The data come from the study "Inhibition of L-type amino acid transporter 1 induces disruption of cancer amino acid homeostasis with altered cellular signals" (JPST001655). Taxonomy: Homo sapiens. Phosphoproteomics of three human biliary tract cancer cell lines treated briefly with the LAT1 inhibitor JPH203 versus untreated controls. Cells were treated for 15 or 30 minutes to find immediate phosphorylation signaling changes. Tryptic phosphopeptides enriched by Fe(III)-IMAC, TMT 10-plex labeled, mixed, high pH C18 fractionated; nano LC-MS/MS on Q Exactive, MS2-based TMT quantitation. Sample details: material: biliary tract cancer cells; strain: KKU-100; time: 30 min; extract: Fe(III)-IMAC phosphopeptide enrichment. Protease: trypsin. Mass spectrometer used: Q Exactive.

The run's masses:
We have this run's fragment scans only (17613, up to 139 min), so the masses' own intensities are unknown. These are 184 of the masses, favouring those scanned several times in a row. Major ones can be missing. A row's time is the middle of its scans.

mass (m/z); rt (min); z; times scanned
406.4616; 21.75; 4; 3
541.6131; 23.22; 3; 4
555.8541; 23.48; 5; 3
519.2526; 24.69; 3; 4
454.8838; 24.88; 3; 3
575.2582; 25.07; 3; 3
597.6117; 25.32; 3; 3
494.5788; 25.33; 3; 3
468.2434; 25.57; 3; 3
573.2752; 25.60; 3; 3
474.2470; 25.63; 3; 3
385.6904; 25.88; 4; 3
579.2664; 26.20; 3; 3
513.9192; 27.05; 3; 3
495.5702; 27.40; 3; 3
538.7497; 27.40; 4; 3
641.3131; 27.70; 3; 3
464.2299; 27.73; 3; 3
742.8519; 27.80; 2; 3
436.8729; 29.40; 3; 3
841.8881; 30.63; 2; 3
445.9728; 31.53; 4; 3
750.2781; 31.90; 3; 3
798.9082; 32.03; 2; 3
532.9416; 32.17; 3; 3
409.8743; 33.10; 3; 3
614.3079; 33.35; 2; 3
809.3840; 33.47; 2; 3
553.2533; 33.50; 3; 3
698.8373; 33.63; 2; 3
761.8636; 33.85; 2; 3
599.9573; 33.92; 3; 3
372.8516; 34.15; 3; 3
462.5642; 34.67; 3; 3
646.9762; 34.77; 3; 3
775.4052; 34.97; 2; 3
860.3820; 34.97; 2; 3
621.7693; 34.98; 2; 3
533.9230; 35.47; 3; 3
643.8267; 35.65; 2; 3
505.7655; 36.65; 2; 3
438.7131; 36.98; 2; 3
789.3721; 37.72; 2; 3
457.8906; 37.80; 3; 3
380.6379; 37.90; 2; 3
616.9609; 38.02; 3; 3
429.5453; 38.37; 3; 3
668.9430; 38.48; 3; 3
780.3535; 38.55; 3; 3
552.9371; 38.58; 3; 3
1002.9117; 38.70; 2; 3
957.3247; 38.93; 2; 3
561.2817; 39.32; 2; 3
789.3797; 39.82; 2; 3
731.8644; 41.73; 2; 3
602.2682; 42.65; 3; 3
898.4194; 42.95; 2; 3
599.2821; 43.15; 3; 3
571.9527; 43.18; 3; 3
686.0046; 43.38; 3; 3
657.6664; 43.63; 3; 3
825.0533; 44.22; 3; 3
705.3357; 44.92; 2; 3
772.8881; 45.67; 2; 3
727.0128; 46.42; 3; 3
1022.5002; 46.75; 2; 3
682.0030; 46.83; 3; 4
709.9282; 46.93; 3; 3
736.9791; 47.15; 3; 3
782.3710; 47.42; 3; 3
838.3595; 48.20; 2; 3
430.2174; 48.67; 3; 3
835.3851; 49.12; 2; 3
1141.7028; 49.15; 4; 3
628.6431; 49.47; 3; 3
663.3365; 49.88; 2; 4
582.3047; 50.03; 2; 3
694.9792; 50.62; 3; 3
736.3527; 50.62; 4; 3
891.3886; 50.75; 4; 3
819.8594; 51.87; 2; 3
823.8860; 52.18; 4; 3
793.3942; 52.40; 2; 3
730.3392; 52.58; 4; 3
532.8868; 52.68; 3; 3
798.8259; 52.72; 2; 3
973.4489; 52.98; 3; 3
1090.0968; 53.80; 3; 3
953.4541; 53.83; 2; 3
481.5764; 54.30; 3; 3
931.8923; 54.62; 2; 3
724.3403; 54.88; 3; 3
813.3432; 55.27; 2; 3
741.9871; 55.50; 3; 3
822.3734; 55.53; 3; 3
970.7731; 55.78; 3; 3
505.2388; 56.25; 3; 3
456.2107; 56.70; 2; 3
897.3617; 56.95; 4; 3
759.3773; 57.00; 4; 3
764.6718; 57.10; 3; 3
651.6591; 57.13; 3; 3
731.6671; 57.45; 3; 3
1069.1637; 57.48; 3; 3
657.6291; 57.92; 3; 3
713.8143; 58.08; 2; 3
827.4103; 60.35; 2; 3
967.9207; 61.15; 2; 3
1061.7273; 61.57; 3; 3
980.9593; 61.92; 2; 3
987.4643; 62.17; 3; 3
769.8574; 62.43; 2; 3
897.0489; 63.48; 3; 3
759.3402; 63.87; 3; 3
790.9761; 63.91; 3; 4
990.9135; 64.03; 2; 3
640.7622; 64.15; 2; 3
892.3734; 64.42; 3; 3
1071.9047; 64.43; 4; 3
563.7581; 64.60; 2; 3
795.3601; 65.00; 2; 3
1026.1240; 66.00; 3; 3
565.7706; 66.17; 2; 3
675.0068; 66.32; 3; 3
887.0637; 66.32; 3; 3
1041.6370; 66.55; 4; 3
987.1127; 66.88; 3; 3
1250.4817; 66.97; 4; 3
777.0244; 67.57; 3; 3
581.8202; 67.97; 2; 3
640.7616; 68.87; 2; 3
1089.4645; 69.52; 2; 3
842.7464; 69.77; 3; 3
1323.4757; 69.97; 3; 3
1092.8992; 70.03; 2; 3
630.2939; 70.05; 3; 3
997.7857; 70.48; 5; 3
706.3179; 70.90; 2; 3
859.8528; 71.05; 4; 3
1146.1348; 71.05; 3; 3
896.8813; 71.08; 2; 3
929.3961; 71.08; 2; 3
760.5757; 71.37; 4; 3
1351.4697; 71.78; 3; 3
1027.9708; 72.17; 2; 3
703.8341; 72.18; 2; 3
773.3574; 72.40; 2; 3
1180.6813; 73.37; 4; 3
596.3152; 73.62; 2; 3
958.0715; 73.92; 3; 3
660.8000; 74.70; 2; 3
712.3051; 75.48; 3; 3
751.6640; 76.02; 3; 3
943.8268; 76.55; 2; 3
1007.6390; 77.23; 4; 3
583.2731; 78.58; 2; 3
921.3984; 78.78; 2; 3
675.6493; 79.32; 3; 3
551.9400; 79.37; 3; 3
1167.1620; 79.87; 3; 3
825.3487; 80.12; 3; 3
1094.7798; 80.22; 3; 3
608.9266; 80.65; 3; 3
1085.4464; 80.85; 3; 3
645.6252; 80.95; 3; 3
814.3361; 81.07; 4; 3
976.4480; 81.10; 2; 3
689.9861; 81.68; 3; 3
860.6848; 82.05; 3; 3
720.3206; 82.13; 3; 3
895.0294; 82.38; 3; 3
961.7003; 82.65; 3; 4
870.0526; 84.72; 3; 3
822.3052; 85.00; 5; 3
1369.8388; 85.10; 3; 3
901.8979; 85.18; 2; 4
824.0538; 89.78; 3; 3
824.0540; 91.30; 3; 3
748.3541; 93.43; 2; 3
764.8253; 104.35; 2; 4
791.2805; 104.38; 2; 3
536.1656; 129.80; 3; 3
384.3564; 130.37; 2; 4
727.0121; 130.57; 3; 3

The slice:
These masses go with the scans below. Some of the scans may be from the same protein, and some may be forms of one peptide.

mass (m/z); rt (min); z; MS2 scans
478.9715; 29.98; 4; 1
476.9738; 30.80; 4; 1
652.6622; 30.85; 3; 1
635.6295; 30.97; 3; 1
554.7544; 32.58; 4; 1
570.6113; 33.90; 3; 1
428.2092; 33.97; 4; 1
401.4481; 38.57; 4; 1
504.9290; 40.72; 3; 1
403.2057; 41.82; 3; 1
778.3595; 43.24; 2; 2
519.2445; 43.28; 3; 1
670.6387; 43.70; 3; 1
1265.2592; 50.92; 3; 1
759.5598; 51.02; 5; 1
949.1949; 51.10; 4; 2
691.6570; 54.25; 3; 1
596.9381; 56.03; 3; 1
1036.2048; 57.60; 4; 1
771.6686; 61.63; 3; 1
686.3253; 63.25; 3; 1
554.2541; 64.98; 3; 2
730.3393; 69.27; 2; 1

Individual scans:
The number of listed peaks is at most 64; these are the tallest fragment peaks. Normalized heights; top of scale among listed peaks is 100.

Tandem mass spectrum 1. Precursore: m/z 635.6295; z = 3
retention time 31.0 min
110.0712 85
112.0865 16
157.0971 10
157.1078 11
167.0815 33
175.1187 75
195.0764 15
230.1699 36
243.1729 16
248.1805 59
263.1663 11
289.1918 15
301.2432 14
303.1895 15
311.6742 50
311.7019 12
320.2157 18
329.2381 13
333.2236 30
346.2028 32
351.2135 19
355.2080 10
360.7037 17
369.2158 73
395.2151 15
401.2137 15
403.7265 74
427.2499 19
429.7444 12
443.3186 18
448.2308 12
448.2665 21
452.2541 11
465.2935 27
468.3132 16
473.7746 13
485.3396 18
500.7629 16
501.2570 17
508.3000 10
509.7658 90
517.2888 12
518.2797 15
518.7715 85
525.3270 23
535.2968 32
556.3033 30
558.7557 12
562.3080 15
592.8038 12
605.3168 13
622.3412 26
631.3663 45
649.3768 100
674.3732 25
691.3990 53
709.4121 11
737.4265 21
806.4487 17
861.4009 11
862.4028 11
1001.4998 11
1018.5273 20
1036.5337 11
Assignment: [TMT6plex]-VRHDS[Phospho]PDPS[Phospho]PPRR - 0.99
Fragment assignments: y1 +R = 175.1187, y4 +PPR = 525.3270, y4(2+) = 263.1663, b1 +[TMT6plex]-V = 329.2381, b2 +R = 485.3396, b2(2+) = 243.1729, b3(2+) +H = 311.7019, b4 +D = 737.4265, b4(2+) = 369.2158, b7(2+) +S[Phospho]PD = 558.7557, y1-H2O = 157.1078, y4-NH3 = 508.3000, y6-H3PO4 = 691.3990, y6-H3PO4(2+) = 346.2028, b2-NH3 = 468.3132, b3-NH3(2+) = 303.1895, b4-NH3(2+) = 360.7037, b5-H3PO4 = 806.4487, b5-H3PO4(2+) = 403.7265, b6-H3PO4(2+) = 452.2541, b7-H3PO4 = 1018.5273, b7-H3PO4(2+) = 509.7658, a1 = 301.2432, int PPR = 351.2135, immonium H = 110.0712, immonium R-NH3 = 112.0865, cleaved tag = 230.1699

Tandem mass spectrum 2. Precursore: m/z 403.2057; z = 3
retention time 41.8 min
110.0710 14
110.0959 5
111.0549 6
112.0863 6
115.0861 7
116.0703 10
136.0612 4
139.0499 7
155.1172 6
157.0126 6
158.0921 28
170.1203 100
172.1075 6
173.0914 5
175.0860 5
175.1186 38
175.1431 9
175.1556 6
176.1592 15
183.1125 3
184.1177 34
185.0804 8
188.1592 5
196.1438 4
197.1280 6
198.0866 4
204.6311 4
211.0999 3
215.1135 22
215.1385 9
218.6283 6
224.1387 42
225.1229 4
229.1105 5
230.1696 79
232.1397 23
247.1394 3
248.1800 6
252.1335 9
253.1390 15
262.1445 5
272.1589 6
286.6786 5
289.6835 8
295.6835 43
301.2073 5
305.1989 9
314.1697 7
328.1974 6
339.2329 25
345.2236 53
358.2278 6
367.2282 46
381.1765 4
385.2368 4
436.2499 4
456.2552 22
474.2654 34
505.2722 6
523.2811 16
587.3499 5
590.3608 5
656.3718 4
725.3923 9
Assignment: [TMT6plex]-HSS[Phospho]LELGR - 0.50; else [TMT6plex]-HS[Phospho]SLELGR - 0.45
Fragment assignments (best match): y1 +R = 175.1186, y2 +G = 232.1397, y3 +L = 345.2236, y4 +E = 474.2654, y5 +L = 587.3499, b1 +[TMT6plex]-H = 367.2282, b1(2+) = 184.1177, y1-NH3 = 158.0921, y2-NH3 = 215.1135, y3-NH3 = 328.1974, y4-H2O = 456.2552, y6-H3PO4 = 656.3718, b2-H2O = 436.2499, b2-H2O(2+) = 218.6283, b3-H3PO4 = 523.2811, b3-H3PO4(2+) = 262.1445, a1 = 339.2329, immonium H = 110.0710, immonium R-NH3 = 112.0863, cleaved tag = 230.1696

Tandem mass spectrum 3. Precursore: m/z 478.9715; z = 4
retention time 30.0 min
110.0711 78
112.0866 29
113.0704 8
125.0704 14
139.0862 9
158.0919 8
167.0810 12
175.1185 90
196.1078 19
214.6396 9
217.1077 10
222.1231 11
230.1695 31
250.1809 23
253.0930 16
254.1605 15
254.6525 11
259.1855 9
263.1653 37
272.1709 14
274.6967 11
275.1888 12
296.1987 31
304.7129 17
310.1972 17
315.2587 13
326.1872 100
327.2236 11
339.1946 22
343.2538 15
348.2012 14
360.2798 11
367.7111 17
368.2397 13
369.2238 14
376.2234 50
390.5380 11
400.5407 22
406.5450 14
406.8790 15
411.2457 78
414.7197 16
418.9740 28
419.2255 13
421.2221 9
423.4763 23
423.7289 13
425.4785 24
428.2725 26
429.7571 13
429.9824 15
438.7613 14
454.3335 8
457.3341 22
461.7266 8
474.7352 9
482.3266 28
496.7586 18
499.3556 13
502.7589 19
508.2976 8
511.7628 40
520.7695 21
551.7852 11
Assignment: [TMT6plex]-IRHDSS[Phospho]DTS[Phospho]PPRR - 0.45; else [TMT6plex]-IRHDS[Phospho]SDTS[Phospho]PPRR - 0.40
Fragment assignments (best match): y1 +R = 175.1185, y3 +PR = 428.2725, y3(2+) = 214.6396, y4(2+) +P = 263.1653, b1 +[TMT6plex]-I = 343.2538, b2 +R = 499.3556, b2(2+) = 250.1809, b4(2+) +HD = 376.2234, y1-NH3 = 158.0919, y3-NH3 = 411.2457, y4-NH3 = 508.2976, y4-NH3(2+) = 254.6525, y6-H3PO4(2+) = 348.2012, b2-NH3 = 482.3266, b3-NH3(2+) = 310.1972, b4-NH3(2+) = 367.7111, b7-H3PO4(2+) = 511.7628, a1 = 315.2587, int HD = 253.0930, int PR = 254.1605, immonium H = 110.0711, immonium R-NH3 = 112.0866, cleaved tag = 230.1695

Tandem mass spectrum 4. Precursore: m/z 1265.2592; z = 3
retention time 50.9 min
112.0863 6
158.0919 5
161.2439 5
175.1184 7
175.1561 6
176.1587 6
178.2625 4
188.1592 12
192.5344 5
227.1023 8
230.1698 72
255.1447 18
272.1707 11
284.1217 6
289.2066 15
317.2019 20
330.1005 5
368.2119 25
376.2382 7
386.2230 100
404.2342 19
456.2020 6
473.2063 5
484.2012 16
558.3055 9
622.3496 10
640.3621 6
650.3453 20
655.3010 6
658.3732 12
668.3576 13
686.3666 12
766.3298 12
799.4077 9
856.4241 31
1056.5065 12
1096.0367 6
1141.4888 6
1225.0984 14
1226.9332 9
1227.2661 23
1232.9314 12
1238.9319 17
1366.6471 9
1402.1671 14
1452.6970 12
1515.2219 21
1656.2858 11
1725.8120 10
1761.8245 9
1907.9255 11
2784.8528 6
Assignment: [TMT6plex]-SS[Phospho]PGQPEAGPEGAQERPSQAAPAVEAEGPGSSQAPR - 0.90
Fragment assignments: y1 +R = 175.1184, y2 +P = 272.1707, y5 +SQA = 558.3055, y8 +PGS = 799.4077, y9 +G = 856.4241, y11 +AE = 1056.5065, y15 = 1452.6970, b1 +[TMT6plex]-S = 317.2019, b2 +S[Phospho] = 484.2012, b5 +PGQ = 766.3298, b34(2+) = 1761.8245, y1-NH3 = 158.0919, y2-NH3 = 255.1447, b2-H3PO4 = 386.2230, b5-H3PO4 = 668.3576, a1 = 289.2066, a2 = 456.2020, int PE = 227.1023, int GPE = 284.1217, immonium R-NH3 = 112.0863, cleaved tag = 230.1698

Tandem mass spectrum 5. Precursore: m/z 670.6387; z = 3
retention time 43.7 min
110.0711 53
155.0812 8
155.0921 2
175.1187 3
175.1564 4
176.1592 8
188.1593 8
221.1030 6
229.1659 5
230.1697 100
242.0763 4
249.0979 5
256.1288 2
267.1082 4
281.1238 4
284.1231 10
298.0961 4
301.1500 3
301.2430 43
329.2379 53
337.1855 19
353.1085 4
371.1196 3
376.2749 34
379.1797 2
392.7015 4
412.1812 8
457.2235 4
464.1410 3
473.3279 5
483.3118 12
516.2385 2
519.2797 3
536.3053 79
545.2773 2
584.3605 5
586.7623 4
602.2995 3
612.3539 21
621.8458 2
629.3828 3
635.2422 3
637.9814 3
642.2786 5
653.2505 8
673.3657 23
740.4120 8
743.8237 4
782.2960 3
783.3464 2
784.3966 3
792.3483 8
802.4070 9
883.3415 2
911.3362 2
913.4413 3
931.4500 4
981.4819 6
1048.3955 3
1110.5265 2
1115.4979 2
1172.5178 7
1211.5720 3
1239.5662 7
Assignment: [TMT6plex]-VPGEQGS[Phospho]DEEHC[Carbamidomethyl]K[TMT6plex] - 0.99
Fragment assignments: y1 +K[TMT6plex] = 376.2749, y2 +C[Carbamidomethyl] = 536.3053, y3 +H = 673.3657, y3(2+) = 337.1855, y4 +E = 802.4070, y5 +E = 931.4500, b1 +[TMT6plex]-V = 329.2379, b3 +PG = 483.3118, b4 +E = 612.3539, b5 +Q = 740.4120, y2-NH3 = 519.2797, y4-H2O = 784.3966, y4-H2O(2+) = 392.7015, y5-H2O = 913.4413, y5-H2O(2+) = 457.2235, y7-H3PO4 = 1115.4979, y8-H3PO4 = 1172.5178, y8-H3PO4(2+) = 586.7623, y11-H3PO4(2+) = 743.8237, y12-H3PO4(2+) = 792.3483, b8-H3PO4 = 981.4819, b9-H3PO4 = 1110.5265, b10-H3PO4 = 1239.5662, a1 = 301.2430, a4 = 584.3605, precursor-H3PO4(3+) = 637.9814, int PG = 155.0812, int EH-H2O = 249.0979, int EH = 267.1082, int PGE = 284.1231, int HC[Carbamidomethyl] = 298.0961, int PGEQ = 412.1812, immonium H = 110.0711, cleaved tag = 230.1697

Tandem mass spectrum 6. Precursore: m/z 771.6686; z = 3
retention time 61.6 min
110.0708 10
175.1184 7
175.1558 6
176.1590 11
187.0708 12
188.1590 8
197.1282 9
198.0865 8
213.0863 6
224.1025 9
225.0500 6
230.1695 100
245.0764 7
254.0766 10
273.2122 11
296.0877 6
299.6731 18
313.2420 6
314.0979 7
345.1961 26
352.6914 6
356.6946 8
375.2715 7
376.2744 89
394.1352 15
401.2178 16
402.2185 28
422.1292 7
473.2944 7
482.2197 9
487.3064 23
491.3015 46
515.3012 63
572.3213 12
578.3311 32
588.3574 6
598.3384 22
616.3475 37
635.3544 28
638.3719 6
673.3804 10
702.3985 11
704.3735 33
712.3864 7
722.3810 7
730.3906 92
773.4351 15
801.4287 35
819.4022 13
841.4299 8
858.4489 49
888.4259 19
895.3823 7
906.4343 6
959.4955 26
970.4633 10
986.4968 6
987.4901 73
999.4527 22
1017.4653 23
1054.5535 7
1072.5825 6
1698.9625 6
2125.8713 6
Assignment: [TMT6plex]-DGLTNAGELES[Phospho]DS[Phospho]GSDK[TMT6plex] - 0.99
Fragment assignments: y1 +K[TMT6plex] = 376.2744, y2 +D = 491.3015, y3 +S = 578.3311, y4 +G = 635.3544, b1 +[TMT6plex]-D = 345.1961, b2 +G = 402.2185, b3 +L = 515.3012, b4 +T = 616.3475, b5 +N = 730.3906, b6 +A = 801.4287, b7 +G = 858.4489, b8 +E = 987.4901, y2-H2O = 473.2944, y5-H3PO4 = 704.3735, y5-H3PO4(2+) = 352.6914, y6-H3PO4 = 819.4022, b4-H2O = 598.3384, b5-H2O = 712.3864, b7-NH3 = 841.4299, b8-NH3 = 970.4633, a3 = 487.3064, a4 = 588.3574, a5 = 702.3985, a6 = 773.4351, a8 = 959.4955, int GE = 187.0708, cleaved tag = 230.1695

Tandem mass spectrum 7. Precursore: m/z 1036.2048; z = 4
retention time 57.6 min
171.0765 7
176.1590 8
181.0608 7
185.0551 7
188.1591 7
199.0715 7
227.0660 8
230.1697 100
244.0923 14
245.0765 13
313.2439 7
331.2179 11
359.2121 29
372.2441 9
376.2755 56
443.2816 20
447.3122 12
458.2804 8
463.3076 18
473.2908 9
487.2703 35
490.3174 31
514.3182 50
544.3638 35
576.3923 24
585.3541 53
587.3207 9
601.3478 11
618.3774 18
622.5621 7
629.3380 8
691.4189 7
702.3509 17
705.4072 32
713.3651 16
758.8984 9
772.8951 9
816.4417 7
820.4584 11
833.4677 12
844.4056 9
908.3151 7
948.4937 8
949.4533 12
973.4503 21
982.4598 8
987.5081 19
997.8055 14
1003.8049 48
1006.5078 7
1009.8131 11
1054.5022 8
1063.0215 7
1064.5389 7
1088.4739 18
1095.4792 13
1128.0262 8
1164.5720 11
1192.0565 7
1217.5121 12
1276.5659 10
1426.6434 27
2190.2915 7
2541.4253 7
Assignment: [TMT6plex]-EQPEMEDANS[Phospho]EK[TMT6plex]S[Phospho]INEENGEVSEDQSQNK[TMT6plex] - 0.85
Fragment assignments: y1 +K[TMT6plex] = 376.2755, y2 +N = 490.3174, y3 +Q = 618.3774, y4 +S = 705.4072, y5 +Q = 833.4677, y6 +D = 948.4937, y8 +SE = 1164.5720, b1 +[TMT6plex]-E = 359.2121, b2 +Q = 487.2703, b4 +PE = 713.3651, b5 +M = 844.4056, b6 +E = 973.4503, b7 +D = 1088.4739, y2-NH3 = 473.2908, y3-NH3 = 601.3478, y5-NH3 = 816.4417, a1 = 331.2179, cleaved tag = 230.1697

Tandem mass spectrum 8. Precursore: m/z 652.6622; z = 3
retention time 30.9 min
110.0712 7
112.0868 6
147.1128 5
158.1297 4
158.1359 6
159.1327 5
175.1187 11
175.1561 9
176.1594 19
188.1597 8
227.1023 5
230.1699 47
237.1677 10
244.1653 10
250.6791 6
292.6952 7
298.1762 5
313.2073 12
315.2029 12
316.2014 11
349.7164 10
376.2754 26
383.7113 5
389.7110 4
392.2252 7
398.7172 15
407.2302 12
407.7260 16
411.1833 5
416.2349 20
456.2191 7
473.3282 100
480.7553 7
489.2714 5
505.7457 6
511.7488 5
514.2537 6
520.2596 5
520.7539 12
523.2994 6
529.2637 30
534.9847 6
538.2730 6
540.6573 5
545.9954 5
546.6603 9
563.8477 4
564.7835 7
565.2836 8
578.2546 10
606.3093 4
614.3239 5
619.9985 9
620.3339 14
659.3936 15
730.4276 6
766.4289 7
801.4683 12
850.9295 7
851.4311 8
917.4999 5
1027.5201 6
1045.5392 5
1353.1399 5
Assignment: [TMT6plex]-RRSS[Phospho]DEDAAGEPK[TMT6plex] - 0.70; else [TMT6plex]-RRS[Phospho]SDEDAAGEPK[TMT6plex] - 0.20
Fragment assignments (best match): y1 +K[TMT6plex] = 376.2754, y2 +P = 473.3282, y2(2+) = 237.1677, y4 +GE = 659.3936, y5 +A = 730.4276, y6 +A = 801.4683, y8 +ED = 1045.5392, b3(2+) +[TMT6plex]-RRS = 315.2029, b5(2+) +S[Phospho]D = 456.2191, b7(2+) +ED = 578.2546, y8-H2O = 1027.5201, b4-H3PO4(2+) = 349.7164, b5-H3PO4(2+) = 407.2302, b7-H3PO4(2+) = 529.2637, b8-H3PO4(2+) = 564.7835, precursor-H3PO4(3+) = 619.9985, int EP = 227.1023, immonium R-NH3 = 112.0868, cleaved tag = 230.1699, b8-H3PO4(2+) isotope = 565.2836, precursor-H3PO4(3+) isotope = 620.3339

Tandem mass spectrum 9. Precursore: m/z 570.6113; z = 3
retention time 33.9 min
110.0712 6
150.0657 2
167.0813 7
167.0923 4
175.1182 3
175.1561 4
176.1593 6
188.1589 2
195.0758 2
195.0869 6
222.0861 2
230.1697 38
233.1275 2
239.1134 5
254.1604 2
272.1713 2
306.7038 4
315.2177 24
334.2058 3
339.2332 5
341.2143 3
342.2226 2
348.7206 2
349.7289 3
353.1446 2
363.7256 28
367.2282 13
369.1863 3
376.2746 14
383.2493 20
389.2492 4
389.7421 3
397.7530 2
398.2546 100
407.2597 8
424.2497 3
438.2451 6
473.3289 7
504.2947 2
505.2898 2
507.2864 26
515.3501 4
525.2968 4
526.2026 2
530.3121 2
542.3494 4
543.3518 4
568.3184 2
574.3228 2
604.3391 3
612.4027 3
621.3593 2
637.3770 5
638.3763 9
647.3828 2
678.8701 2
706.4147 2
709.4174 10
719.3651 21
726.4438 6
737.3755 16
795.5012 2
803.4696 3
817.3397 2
Assignment: [TMT6plex]-HGT[Phospho]PDPS[Phospho]PRK[TMT6plex] - 0.99
Fragment assignments: y1 +K[TMT6plex] = 376.2746, y3(2+) +PR = 315.2177, b1 +[TMT6plex]-H = 367.2282, b2 +G = 424.2497, b5 +T[Phospho]PD = 817.3397, y2-NH3 = 515.3501, y3-NH3 = 612.4027, y3-NH3(2+) = 306.7038, y4-H3PO4(2+) = 349.7289, y5-H3PO4 = 795.5012, y5-H3PO4(2+) = 398.2546, y7-H3PO4(2+) = 504.2947, b3-H3PO4 = 507.2864, b4-H3PO4 = 604.3391, b5-H3PO4 = 719.3651, a1 = 339.2332, int PR = 254.1604, immonium H = 110.0712, cleaved tag = 230.1697

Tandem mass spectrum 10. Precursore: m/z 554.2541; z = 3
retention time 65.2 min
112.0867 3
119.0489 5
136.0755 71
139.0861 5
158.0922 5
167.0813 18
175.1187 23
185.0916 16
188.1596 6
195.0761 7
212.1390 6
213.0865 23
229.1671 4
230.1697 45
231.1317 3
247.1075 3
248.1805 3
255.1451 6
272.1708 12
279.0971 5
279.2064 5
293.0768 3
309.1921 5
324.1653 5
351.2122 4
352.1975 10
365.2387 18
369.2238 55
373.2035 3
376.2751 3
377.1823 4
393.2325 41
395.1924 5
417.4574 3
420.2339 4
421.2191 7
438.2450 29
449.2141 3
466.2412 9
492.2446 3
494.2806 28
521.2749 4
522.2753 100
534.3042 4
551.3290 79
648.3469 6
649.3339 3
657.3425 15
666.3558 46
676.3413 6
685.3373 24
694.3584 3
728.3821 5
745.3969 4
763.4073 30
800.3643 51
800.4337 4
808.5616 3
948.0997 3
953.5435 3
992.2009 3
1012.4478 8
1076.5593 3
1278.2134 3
Assignment: [TMT6plex]-YEYDPDIS[Phospho]PPR - 0.99
Fragment assignments: y1 +R = 175.1187, y2 +P = 272.1708, y3 +P = 369.2238, b1 +[TMT6plex]-Y = 393.2325, b2 +E = 522.2753, b3 +Y = 685.3373, b4 +D = 800.3643, b6 +PD = 1012.4478, y1-NH3 = 158.0922, y2-NH3 = 255.1451, y3-H2O = 351.2122, y3-NH3 = 352.1975, y4-H3PO4 = 438.2450, y5-H3PO4 = 551.3290, y6-H3PO4 = 666.3558, y7-H3PO4 = 763.4073, a1 = 365.2387, a2 = 494.2806, a3 = 657.3425, int DP-CO = 185.0916, int DP = 213.0865, int YD = 279.0971, immonium R-NH3 = 112.0867, immonium Y = 136.0755, cleaved tag = 230.1697

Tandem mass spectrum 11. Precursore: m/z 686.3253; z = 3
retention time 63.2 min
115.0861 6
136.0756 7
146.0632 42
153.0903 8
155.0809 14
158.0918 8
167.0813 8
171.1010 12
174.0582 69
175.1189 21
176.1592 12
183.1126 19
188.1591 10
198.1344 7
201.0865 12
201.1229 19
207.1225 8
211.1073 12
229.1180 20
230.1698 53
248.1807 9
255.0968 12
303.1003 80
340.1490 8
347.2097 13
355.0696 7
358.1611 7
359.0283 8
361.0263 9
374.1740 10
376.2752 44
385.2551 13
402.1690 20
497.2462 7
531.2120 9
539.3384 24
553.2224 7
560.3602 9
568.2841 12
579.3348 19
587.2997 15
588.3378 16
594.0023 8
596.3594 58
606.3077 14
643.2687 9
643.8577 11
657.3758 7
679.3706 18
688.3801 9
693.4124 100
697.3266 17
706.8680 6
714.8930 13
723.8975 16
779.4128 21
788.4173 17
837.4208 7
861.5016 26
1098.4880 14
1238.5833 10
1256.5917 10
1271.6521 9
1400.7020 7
Assignment: [Acetyl]-MEVEAAEARS[Phospho]PAPGYK[TMT6plex] - 0.99
Fragment assignments: y1 +K[TMT6plex] = 376.2752, y2 +Y = 539.3384, y3 +G = 596.3594, y4 +P = 693.4124, y4(2+) = 347.2097, y6 +PA = 861.5016, b1 +[Acetyl]-M = 174.0582, b2 +E = 303.1003, b3 +V = 402.1690, b4 +E = 531.2120, y3-NH3 = 579.3348, y10-H3PO4(2+) = 643.8577, y11-H3PO4(2+) = 679.3706, y12-H3PO4(2+) = 714.8930, y13-H3PO4(2+) = 779.4128, b10-H3PO4 = 1098.4880, a1 = 146.0632, a3 = 374.1740, int PG = 155.0809, int EA = 201.0865, int EV-CO = 201.1229, int EV-H2O = 211.1073, int EV = 229.1180, int EVE-H2O = 340.1490, int EVE = 358.1611, immonium Y = 136.0756, cleaved tag = 230.1698

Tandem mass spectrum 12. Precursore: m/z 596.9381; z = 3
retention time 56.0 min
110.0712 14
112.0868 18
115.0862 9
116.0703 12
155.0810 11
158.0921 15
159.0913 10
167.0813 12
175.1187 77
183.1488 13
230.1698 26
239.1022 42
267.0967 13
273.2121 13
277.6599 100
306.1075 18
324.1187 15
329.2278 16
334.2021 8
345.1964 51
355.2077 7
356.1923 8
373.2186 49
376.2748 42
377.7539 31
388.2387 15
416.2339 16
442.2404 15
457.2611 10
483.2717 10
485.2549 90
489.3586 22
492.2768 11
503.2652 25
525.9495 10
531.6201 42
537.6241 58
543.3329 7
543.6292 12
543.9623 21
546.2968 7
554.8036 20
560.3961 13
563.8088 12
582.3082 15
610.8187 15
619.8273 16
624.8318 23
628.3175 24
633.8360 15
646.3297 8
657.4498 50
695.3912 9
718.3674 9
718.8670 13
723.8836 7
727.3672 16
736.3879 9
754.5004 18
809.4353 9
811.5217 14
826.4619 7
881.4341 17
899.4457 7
Assignment: [TMT6plex]-DAS[Phospho]PINRWS[Phospho]PTR - 0.99
Fragment assignments: y1 +R = 175.1187, y3 +PT = 373.2186, b1 +[TMT6plex]-D = 345.1964, b2 +A = 416.2339, y1-NH3 = 158.0921, y3-H2O = 355.2077, y3-NH3 = 356.1923, y4-H3PO4 = 442.2404, y5-H3PO4 = 628.3175, y9-H3PO4(2+) = 554.8036, b3-H3PO4 = 485.2549, b4-H3PO4 = 582.3082, b5-H3PO4 = 695.3912, b6-H3PO4 = 809.4353, b7-H3PO4(2+) = 483.2717, a2 = 388.2387, immonium R-NH3 = 112.0868, immonium W = 159.0913, cleaved tag = 230.1698

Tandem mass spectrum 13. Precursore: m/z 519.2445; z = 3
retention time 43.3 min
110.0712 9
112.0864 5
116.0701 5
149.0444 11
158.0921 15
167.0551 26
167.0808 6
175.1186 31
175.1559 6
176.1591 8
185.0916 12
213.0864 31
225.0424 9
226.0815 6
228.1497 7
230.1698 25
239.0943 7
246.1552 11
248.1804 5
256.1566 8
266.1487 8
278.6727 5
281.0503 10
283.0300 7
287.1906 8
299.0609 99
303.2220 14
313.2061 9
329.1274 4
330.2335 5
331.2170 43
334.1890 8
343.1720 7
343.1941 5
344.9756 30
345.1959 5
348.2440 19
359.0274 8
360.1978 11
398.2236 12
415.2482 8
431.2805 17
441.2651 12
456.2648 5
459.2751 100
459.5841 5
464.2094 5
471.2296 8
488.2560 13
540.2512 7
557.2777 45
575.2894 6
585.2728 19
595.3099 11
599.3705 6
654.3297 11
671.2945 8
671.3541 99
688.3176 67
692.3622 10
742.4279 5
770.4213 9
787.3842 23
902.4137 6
Assignment: [TMT6plex]-TQPDVMS[Phospho]QNAR - 0.99
Fragment assignments: y1 +R = 175.1186, y2 +A = 246.1552, y3 +N = 360.1978, y4 +Q = 488.2560, b1 +[TMT6plex]-T = 331.2170, b2 +Q = 459.2751, b4 +PD = 671.3541, b5 +V = 770.4213, y1-NH3 = 158.0921, y3-NH3 = 343.1720, y4-NH3 = 471.2296, y5-H3PO4 = 557.2777, y6-H3PO4 = 688.3176, y7-H3PO4 = 787.3842, y8-H3PO4 = 902.4137, b2-H2O = 441.2651, b4-NH3 = 654.3297, a1 = 303.2220, a2 = 431.2805, a5 = 742.4279, int PD-CO = 185.0916, int PD = 213.0864, immonium R-NH3 = 112.0864, cleaved tag = 230.1698

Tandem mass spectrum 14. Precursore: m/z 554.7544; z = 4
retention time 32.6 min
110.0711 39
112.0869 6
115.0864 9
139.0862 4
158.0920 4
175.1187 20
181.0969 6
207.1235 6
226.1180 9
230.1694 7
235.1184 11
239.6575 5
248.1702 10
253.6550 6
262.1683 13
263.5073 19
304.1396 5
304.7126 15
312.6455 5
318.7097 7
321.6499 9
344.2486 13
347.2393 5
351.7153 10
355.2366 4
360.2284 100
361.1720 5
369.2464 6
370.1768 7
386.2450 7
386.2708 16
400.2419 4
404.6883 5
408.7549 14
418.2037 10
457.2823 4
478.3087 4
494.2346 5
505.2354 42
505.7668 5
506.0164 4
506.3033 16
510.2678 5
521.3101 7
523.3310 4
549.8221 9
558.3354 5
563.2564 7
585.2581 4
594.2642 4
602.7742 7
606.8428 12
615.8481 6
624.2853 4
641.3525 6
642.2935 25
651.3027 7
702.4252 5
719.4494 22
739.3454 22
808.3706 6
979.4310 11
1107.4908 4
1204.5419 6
Assignment: [TMT6plex]-RHLT[Phospho]PPQGNS[Phospho]PHSNER - 0.99
Fragment assignments: y1 +R = 175.1187, y3 +NE = 418.2037, y4 +S = 505.2354, y5 +H = 642.2935, y5(2+) = 321.6499, y6 +P = 739.3454, y6(2+) = 370.1768, b1 +[TMT6plex]-R = 386.2708, b2 +H = 523.3310, b2(2+) = 262.1683, b3(2+) +L = 318.7097, y1-NH3 = 158.0920, y5-H2O = 624.2853, y5-H2O(2+) = 312.6455, y6-H2O(2+) = 361.1720, y7-H3PO4 = 808.3706, y7-H3PO4(2+) = 404.6883, y9-H3PO4 = 979.4310, y10-H3PO4 = 1107.4908, y11-H3PO4 = 1204.5419, y11-H3PO4(2+) = 602.7742, y12-H3PO4(2+) = 651.3027, b2-NH3 = 506.3033, b2-NH3(2+) = 253.6550, b4-H3PO4 = 719.4494, b4-H3PO4(2+) = 360.2284, b5-H3PO4(2+) = 408.7549, b6-H3PO4(2+) = 457.2823, b7-H3PO4(2+) = 521.3101, b8-H3PO4(2+) = 549.8221, b9-H3PO4(2+) = 606.8428, int PH-CO = 207.1235, int PQ = 226.1180, int PH = 235.1184, int PPQGN = 494.2346, immonium H = 110.0711, immonium R-NH3 = 112.0869, cleaved tag = 230.1694

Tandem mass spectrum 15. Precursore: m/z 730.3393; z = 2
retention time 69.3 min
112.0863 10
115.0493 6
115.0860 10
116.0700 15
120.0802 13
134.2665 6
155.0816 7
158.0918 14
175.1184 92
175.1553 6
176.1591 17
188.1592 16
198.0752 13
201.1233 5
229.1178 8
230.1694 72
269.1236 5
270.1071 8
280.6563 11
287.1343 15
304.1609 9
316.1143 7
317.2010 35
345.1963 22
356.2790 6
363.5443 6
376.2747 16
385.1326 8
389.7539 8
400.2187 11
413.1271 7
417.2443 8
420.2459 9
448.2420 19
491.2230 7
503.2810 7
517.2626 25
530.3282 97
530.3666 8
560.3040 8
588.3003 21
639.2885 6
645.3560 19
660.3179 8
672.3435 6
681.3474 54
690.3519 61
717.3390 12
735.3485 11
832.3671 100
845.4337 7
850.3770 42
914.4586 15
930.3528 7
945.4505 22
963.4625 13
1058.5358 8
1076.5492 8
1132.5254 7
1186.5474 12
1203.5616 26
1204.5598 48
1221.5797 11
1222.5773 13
Assignment: [TMT6plex]-SMS[Phospho]AEDLLER - 0.99
Fragment assignments: y1 +R = 175.1184, y2 +E = 304.1609, y3 +L = 417.2443, y4 +L = 530.3282, y5 +D = 645.3560, y7 +AE = 845.4337, b1 +[TMT6plex]-S = 317.2010, b2 +M = 448.2420, b6 = 930.3528, y1-NH3 = 158.0918, y2-NH3 = 287.1343, y3-NH3 = 400.2187, y8-H3PO4 = 914.4586, b3-H3PO4 = 517.2626, b4-H3PO4 = 588.3003, b5-H3PO4 = 717.3390, b6-H3PO4 = 832.3671, b7-H3PO4 = 945.4505, b8-H3PO4 = 1058.5358, a2 = 420.2459, precursor-H3PO4(2+) = 681.3474, int DL-CO = 201.1233, int DL = 229.1178, int AED = 316.1143, immonium R-NH3 = 112.0863, cleaved tag = 230.1694

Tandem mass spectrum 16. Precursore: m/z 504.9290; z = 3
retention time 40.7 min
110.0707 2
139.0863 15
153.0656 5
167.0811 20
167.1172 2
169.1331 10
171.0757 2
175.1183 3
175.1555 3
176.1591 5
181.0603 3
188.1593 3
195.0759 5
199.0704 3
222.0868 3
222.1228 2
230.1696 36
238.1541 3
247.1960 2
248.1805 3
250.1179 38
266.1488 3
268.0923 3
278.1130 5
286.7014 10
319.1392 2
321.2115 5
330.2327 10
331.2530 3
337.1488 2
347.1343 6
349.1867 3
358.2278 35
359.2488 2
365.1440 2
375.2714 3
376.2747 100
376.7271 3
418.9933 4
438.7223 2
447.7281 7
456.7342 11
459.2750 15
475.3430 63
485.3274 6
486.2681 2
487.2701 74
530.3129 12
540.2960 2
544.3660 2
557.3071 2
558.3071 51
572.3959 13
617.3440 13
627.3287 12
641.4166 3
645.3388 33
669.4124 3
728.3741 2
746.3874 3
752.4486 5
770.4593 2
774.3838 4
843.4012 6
Assignment: [TMT6plex]-QEASES[Phospho]PVK[TMT6plex] - 0.99
Fragment assignments: y1 +K[TMT6plex] = 376.2747, y2 +V = 475.3430, y3 +P = 572.3959, y3(2+) = 286.7014, b1 +[TMT6plex]-Q = 358.2278, b2 +E = 487.2701, b3 +A = 558.3071, b4 +S = 645.3388, b5 +E = 774.3838, y1-NH3 = 359.2488, y4-H3PO4 = 641.4166, y4-H3PO4(2+) = 321.2115, y5-H3PO4 = 770.4593, b3-H2O = 540.2960, b4-H2O = 627.3287, b6-H3PO4 = 843.4012, a1 = 330.2327, a2 = 459.2750, a3 = 530.3129, a4 = 617.3440, a5 = 746.3874, cleaved tag = 230.1696

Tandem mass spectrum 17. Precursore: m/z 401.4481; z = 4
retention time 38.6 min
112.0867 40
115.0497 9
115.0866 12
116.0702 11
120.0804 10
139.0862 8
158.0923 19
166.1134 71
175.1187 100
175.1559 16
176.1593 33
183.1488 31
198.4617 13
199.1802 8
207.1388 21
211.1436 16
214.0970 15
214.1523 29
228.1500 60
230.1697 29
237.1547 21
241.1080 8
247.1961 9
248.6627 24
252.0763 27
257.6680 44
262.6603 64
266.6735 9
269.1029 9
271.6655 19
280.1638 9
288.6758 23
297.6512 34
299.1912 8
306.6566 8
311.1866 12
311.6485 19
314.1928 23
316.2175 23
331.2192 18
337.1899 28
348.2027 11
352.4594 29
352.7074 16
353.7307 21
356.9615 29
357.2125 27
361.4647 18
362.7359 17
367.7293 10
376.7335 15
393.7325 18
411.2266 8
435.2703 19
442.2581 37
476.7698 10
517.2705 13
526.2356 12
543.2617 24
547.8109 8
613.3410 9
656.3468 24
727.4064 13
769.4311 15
Assignment: [TMT6plex]-S[Phospho]RS[Phospho]PLLNDRR - 0.99
Fragment assignments: y1 +R = 175.1187, y2 +R = 331.2192, y2(2+) = 166.1134, y5(2+) +LND = 337.1899, y6(2+) +L = 393.7325, y7(2+) +P = 442.2581, y1-NH3 = 158.0923, y2-NH3 = 314.1928, y4-NH3 = 543.2617, y5-NH3 = 656.3468, y6-NH3 = 769.4311, y8-H3PO4(2+) = 476.7698, b2-H3PO4(2+) = 228.1500, b3-H3PO4(2+) = 311.6485, immonium R-NH3 = 112.0867, cleaved tag = 230.1697

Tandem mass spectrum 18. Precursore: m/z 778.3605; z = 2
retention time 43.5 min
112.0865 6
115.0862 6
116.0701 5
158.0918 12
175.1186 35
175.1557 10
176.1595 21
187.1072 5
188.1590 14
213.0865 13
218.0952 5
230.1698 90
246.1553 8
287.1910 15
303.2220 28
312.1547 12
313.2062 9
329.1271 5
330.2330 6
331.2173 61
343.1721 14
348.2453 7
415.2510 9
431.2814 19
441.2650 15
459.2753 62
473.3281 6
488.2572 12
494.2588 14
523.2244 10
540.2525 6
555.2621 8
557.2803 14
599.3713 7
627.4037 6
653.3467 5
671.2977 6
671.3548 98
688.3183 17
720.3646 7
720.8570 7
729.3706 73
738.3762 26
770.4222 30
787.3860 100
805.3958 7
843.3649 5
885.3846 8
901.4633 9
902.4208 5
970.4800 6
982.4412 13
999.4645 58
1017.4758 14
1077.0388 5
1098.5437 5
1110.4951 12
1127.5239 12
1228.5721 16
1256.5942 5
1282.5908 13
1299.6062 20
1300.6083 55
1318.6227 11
Same neutral mass as scan 13, at another charge and at about the same time. Recurring here: scan 13's b1, b2, b4, b5, y1, y2 and y4.
Assignment: [TMT6plex]-TQPDVMS[Phospho]QNAR - 0.99
Fragment assignments: y1 +R = 175.1186, y2 +A = 246.1553, y4 +QN = 488.2572, b1 +[TMT6plex]-T = 331.2173, b2 +Q = 459.2753, b4 +PD = 671.3548, b5 +V = 770.4222, b6 +M = 901.4633, y1-NH3 = 158.0918, y3-NH3 = 343.1721, y5-H3PO4 = 557.2803, y6-H3PO4 = 688.3183, y7-H3PO4 = 787.3860, y8-H3PO4 = 902.4208, y9-H3PO4 = 999.4645, y10-H3PO4 = 1127.5239, b2-H2O = 441.2650, b4-H2O = 653.3467, b7-H3PO4 = 970.4800, b8-H3PO4 = 1098.5437, a1 = 303.2220, a2 = 431.2814, precursor-H3PO4(2+) = 729.3706, int PD = 213.0865, int PDV = 312.1547, immonium R-NH3 = 112.0865, cleaved tag = 230.1698

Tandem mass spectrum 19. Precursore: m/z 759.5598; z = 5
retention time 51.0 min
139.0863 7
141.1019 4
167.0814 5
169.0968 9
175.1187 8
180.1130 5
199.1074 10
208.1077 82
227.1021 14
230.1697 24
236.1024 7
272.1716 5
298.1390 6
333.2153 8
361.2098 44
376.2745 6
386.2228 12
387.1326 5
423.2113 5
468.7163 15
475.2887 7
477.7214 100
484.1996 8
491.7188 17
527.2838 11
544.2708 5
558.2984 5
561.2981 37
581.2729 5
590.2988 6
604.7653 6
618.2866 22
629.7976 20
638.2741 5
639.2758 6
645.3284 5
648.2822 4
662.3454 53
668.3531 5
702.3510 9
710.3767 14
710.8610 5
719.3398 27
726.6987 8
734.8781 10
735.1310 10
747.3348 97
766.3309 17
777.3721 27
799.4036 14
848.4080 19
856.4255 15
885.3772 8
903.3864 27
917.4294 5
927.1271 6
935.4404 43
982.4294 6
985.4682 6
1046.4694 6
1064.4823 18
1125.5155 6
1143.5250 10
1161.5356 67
The same neutral mass as scan 4, at another charge and at about the same time. The peaks in common include that scan's b2, b5, y1, y2, y5, y8 and y9.
Assignment: [TMT6plex]-SS[Phospho]PGQPEAGPEGAQERPSQAAPAVEAEGPGSSQAPR - 0.80; else [TMT6plex]-S[Phospho]SPGQPEAGPEGAQERPSQAAPAVEAEGPGSSQAPR - 0.10
Fragment assignments (best match): y1 +R = 175.1187, y2 +P = 272.1716, y5 +SQA = 558.2984, y6 +S = 645.3284, y7 +G = 702.3510, y8 +P = 799.4036, y9 +G = 856.4255, y10 +E = 985.4682, b2 +[TMT6plex]-SS[Phospho] = 484.1996, b4 +PG = 638.2741, b5 +Q = 766.3309, b2-H3PO4 = 386.2228, b5-H3PO4 = 668.3531, cleaved tag = 230.1697

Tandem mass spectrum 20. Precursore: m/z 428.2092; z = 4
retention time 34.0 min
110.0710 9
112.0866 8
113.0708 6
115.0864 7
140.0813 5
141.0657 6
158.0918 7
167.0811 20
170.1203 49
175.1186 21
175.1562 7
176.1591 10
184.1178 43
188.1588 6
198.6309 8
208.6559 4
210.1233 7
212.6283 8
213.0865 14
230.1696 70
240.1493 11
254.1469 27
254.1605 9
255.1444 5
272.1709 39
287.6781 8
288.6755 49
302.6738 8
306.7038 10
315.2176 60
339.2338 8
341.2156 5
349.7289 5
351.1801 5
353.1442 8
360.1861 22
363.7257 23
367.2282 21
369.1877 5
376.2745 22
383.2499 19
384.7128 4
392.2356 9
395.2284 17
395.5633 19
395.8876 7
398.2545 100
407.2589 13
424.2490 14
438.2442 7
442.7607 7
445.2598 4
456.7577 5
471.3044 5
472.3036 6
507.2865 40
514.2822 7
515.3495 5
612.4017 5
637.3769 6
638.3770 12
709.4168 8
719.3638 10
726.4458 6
The same neutral mass as scan 9, at another charge and at about the same time. Shared peaks include that scan's b1, b2, y1 and y3(2+).
Assignment: [TMT6plex]-HGT[Phospho]PDPS[Phospho]PRK[TMT6plex] - 0.99
Fragment assignments: y1 +K[TMT6plex] = 376.2745, y3(2+) +PR = 315.2176, y7(3+) = 369.1877, b1 +[TMT6plex]-H = 367.2282, b1(2+) = 184.1178, b2 +G = 424.2490, b2(2+) = 212.6283, y2-NH3 = 515.3495, y3-NH3 = 612.4017, y3-NH3(2+) = 306.7038, y4-H3PO4(2+) = 349.7289, y5-H3PO4(2+) = 398.2545, b3-H3PO4 = 507.2865, b3-H3PO4(2+) = 254.1469, b4-H3PO4(2+) = 302.6738, b5-H3PO4 = 719.3638, b5-H3PO4(2+) = 360.1861, a1 = 339.2338, int PD = 213.0865, int PR = 254.1605, immonium H = 110.0710, immonium R-NH3 = 112.0866, cleaved tag = 230.1696

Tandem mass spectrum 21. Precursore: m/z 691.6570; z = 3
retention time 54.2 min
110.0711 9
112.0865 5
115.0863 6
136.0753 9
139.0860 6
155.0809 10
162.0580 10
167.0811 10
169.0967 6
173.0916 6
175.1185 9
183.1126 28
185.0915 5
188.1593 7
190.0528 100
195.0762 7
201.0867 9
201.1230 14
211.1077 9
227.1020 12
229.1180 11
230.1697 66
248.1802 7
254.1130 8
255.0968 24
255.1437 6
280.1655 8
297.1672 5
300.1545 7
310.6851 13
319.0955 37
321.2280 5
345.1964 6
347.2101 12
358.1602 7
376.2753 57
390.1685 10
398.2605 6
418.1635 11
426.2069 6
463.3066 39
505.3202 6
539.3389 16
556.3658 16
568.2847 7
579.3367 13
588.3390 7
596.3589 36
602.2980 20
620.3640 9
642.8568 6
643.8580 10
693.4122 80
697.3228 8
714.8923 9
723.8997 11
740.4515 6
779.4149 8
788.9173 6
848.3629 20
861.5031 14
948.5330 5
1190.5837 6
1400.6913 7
Relative to scan 11, this peptide measures about 16.00 Da heavier. The peaks in common include scan 11's y1, y2, y3, y4, y4(2+) and y6. Shifted by that mass: scan 11's b1 to 190.0528, b2 to 319.0955, b3 to 418.1635.
Assignment: [Acetyl]-M[Oxidation]EVEAAEARS[Phospho]PAPGYK[TMT6plex] - 0.99
Fragment assignments: y1 +K[TMT6plex] = 376.2753, y2 +Y = 539.3389, y3 +G = 596.3589, y4 +P = 693.4122, y4(2+) = 347.2101, y6 +PA = 861.5031, b1 +[Acetyl]-M[Oxidation] = 190.0528, b2 +E = 319.0955, b3 +V = 418.1635, y3-NH3 = 579.3367, y10-H3PO4(2+) = 643.8580, y12-H3PO4(2+) = 714.8923, y13-H3PO4(2+) = 779.4149, b2-CH4SO = 255.0968, a1 = 162.0580, a3 = 390.1685, int PG = 155.0809, int PA = 169.0967, int EA-CO = 173.0916, int EA = 201.0867, int EV-CO = 201.1230, int EV-H2O = 211.1077, int EV = 229.1180, int VEA = 300.1545, int EVE = 358.1602, immonium R-NH3 = 112.0865, immonium Y = 136.0753, cleaved tag = 230.1697

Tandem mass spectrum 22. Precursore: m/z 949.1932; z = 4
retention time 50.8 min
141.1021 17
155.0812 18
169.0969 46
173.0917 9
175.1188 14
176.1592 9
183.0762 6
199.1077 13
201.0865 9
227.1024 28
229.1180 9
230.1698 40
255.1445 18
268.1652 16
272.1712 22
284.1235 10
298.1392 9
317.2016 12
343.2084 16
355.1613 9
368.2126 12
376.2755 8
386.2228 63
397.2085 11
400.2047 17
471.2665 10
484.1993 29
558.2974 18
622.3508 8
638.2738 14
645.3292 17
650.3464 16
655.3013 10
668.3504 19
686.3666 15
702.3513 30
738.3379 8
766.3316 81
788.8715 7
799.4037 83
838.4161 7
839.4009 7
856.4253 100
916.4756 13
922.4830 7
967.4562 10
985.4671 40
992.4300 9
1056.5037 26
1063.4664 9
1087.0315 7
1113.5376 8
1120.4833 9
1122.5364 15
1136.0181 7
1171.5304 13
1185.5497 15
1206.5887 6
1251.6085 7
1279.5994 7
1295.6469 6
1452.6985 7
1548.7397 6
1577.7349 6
The same neutral mass as scan 4, in a different charge state and at about the same time. The peaks in common include scan 4's b5, y1, y2, y5, y8, y9, y11 and y15.
Assignment: [TMT6plex]-SS[Phospho]PGQPEAGPEGAQERPSQAAPAVEAEGPGSSQAPR - 0.98
Fragment assignments: y1 +R = 175.1188, y2 +P = 272.1712, y3 +A = 343.2084, y4 +Q = 471.2665, y5 +S = 558.2974, y6 +S = 645.3292, y7 +G = 702.3513, y8 +P = 799.4037, y8(2+) = 400.2047, y9 +G = 856.4253, y10 +E = 985.4671, y11 +A = 1056.5037, y12 +E = 1185.5497, y15 +PAV = 1452.6985, b1 +[TMT6plex]-S = 317.2016, b2 +S[Phospho] = 484.1993, b4 +PG = 638.2738, b5 +Q = 766.3316, b7 +PE = 992.4300, b8 +A = 1063.4664, b9 +G = 1120.4833, b20(2+) = 1136.0181, b21(2+) +A = 1171.5304, y2-NH3 = 255.1445, y9-H2O = 838.4161, y9-NH3 = 839.4009, y10-H2O = 967.4562, b2-H3PO4 = 386.2228, b5-H3PO4 = 668.3504, b20-H3PO4(2+) = 1087.0315, b21-H3PO4(2+) = 1122.5364, b23-H3PO4(2+) = 1206.5887, a5 = 738.3379, int AP-CO = 141.1021, int PG = 155.0812, int AP = 169.0969, int EA-CO = 173.0917, int EA-H2O = 183.0762, int PE-CO = 199.1077, int EA = 201.0865, int PE = 227.1024, int VE = 229.1180, int PAV = 268.1652, int GPE = 284.1235, int PEA = 298.1392, int QPE = 355.1613, int PAVE = 397.2085, cleaved tag = 230.1698

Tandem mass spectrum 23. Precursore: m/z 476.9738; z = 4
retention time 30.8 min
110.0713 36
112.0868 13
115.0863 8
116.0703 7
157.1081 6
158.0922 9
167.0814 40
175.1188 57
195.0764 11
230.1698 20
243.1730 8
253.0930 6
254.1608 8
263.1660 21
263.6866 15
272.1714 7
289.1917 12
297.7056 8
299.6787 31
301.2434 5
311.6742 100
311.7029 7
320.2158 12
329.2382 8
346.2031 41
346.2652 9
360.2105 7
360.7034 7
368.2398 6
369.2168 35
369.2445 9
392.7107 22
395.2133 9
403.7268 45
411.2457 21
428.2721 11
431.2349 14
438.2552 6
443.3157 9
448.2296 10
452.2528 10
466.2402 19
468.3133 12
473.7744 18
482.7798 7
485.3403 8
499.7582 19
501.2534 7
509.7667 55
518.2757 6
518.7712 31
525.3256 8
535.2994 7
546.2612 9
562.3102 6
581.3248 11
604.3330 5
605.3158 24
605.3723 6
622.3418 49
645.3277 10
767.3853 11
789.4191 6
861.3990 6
Same neutral mass as scan 1, in a different charge state and at about the same time. Shared peaks include that scan's b1, b2, b2(2+), b3(2+), b4(2+), y1, y4 and y4(2+).
Assignment: [TMT6plex]-VRHDS[Phospho]PDPS[Phospho]PPRR - 0.99
Fragment assignments: y1 +R = 175.1188, y3 +PR = 428.2721, y4 +P = 525.3256, y4(2+) = 263.1660, b1 +[TMT6plex]-V = 329.2382, b2 +R = 485.3403, b2(2+) = 243.1730, b3(2+) +H = 311.7029, b4(2+) +D = 369.2168, y1-H2O = 157.1081, y1-NH3 = 158.0922, y3-NH3 = 411.2457, y6-H3PO4(2+) = 346.2031, b2-NH3 = 468.3133, b3-NH3 = 605.3723, b4-H2O(2+) = 360.2105, b4-NH3(2+) = 360.7034, b5-H3PO4(2+) = 403.7268, b6-H3PO4(2+) = 452.2528, b7-H3PO4(2+) = 509.7667, a1 = 301.2434, immonium H = 110.0713, immonium R-NH3 = 112.0868, cleaved tag = 230.1698

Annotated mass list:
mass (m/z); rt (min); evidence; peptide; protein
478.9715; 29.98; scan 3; [TMT6plex]-IRHDSS[Phospho]DTS[Phospho]PPRR (site uncertain); BUD13
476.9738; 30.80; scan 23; [TMT6plex]-VRHDS[Phospho]PDPS[Phospho]PPRR; BUD13
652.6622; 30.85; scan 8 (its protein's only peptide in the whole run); [TMT6plex]-RRSS[Phospho]DEDAAGEPK[TMT6plex] (site uncertain); POLR3C (rests on one peptide)
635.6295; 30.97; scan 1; [TMT6plex]-VRHDS[Phospho]PDPS[Phospho]PPRR; BUD13
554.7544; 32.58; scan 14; [TMT6plex]-RHLT[Phospho]PPQGNS[Phospho]PHSNER; SHROOM3
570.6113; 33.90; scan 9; [TMT6plex]-HGT[Phospho]PDPS[Phospho]PRK[TMT6plex]; BUD13
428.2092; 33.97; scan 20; [TMT6plex]-HGT[Phospho]PDPS[Phospho]PRK[TMT6plex]; BUD13
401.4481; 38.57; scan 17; [TMT6plex]-S[Phospho]RS[Phospho]PLLNDRR; PRP4K
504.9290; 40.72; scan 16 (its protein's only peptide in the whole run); [TMT6plex]-QEASES[Phospho]PVK[TMT6plex]; FOXK2 (rests on one peptide)
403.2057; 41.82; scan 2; [TMT6plex]-HSS[Phospho]LELGR (site uncertain); SHROOM3
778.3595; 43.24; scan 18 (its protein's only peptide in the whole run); [TMT6plex]-TQPDVMS[Phospho]QNAR; SMG1 (rests on one peptide)
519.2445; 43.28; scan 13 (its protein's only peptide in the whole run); [TMT6plex]-TQPDVMS[Phospho]QNAR; SMG1 (rests on one peptide)
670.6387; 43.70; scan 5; [TMT6plex]-VPGEQGS[Phospho]DEEHC[Carbamidomethyl]K[TMT6plex]; TIMELESS
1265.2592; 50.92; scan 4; [TMT6plex]-SS[Phospho]PGQPEAGPEGAQERPSQAAPAVEAEGPGSSQAPR; TXLNA
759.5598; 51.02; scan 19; [TMT6plex]-SS[Phospho]PGQPEAGPEGAQERPSQAAPAVEAEGPGSSQAPR (site uncertain); TXLNA
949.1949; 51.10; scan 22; [TMT6plex]-SS[Phospho]PGQPEAGPEGAQERPSQAAPAVEAEGPGSSQAPR; TXLNA
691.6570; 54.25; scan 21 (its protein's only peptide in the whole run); [Acetyl]-M[Oxidation]EVEAAEARS[Phospho]PAPGYK[TMT6plex]; ZNF668 (rests on one peptide)
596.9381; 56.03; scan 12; [TMT6plex]-DAS[Phospho]PINRWS[Phospho]PTR; PRP4K
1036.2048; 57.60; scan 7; [TMT6plex]-EQPEMEDANS[Phospho]EK[TMT6plex]S[Phospho]INEENGEVSEDQSQNK[TMT6plex]; PRP4K
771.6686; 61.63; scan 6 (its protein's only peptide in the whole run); [TMT6plex]-DGLTNAGELES[Phospho]DS[Phospho]GSDK[TMT6plex]; BMI1 (rests on one peptide)
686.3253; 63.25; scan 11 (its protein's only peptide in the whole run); [Acetyl]-MEVEAAEARS[Phospho]PAPGYK[TMT6plex]; ZNF668 (rests on one peptide)
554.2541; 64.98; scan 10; [TMT6plex]-YEYDPDIS[Phospho]PPR; BUD13
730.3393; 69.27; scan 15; [TMT6plex]-SMS[Phospho]AEDLLER; SHROOM3

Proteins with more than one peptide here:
- Scans 1, 3, 9, 10, 20 and 23: 4 peptides of BUD13 homolog (BUD13, Q9BRD0). These scans cover residues 133-142, 180-192, 218-230 and 318-328 of its 619 residues.
- Scans 2, 14 and 15: 3 peptides of Protein Shroom3 (SHROOM3, Q8TF72). These scans cover residues 573-588, 675-682 and 1219-1228 of its 1996 residues.
- Scans 7, 12 and 17: 3 peptides of Serine/threonine-protein kinase PRP4 homolog (PRP4K, Q13523). These scans cover residues 11-39, 366-375 and 429-440 of its 1007 residues.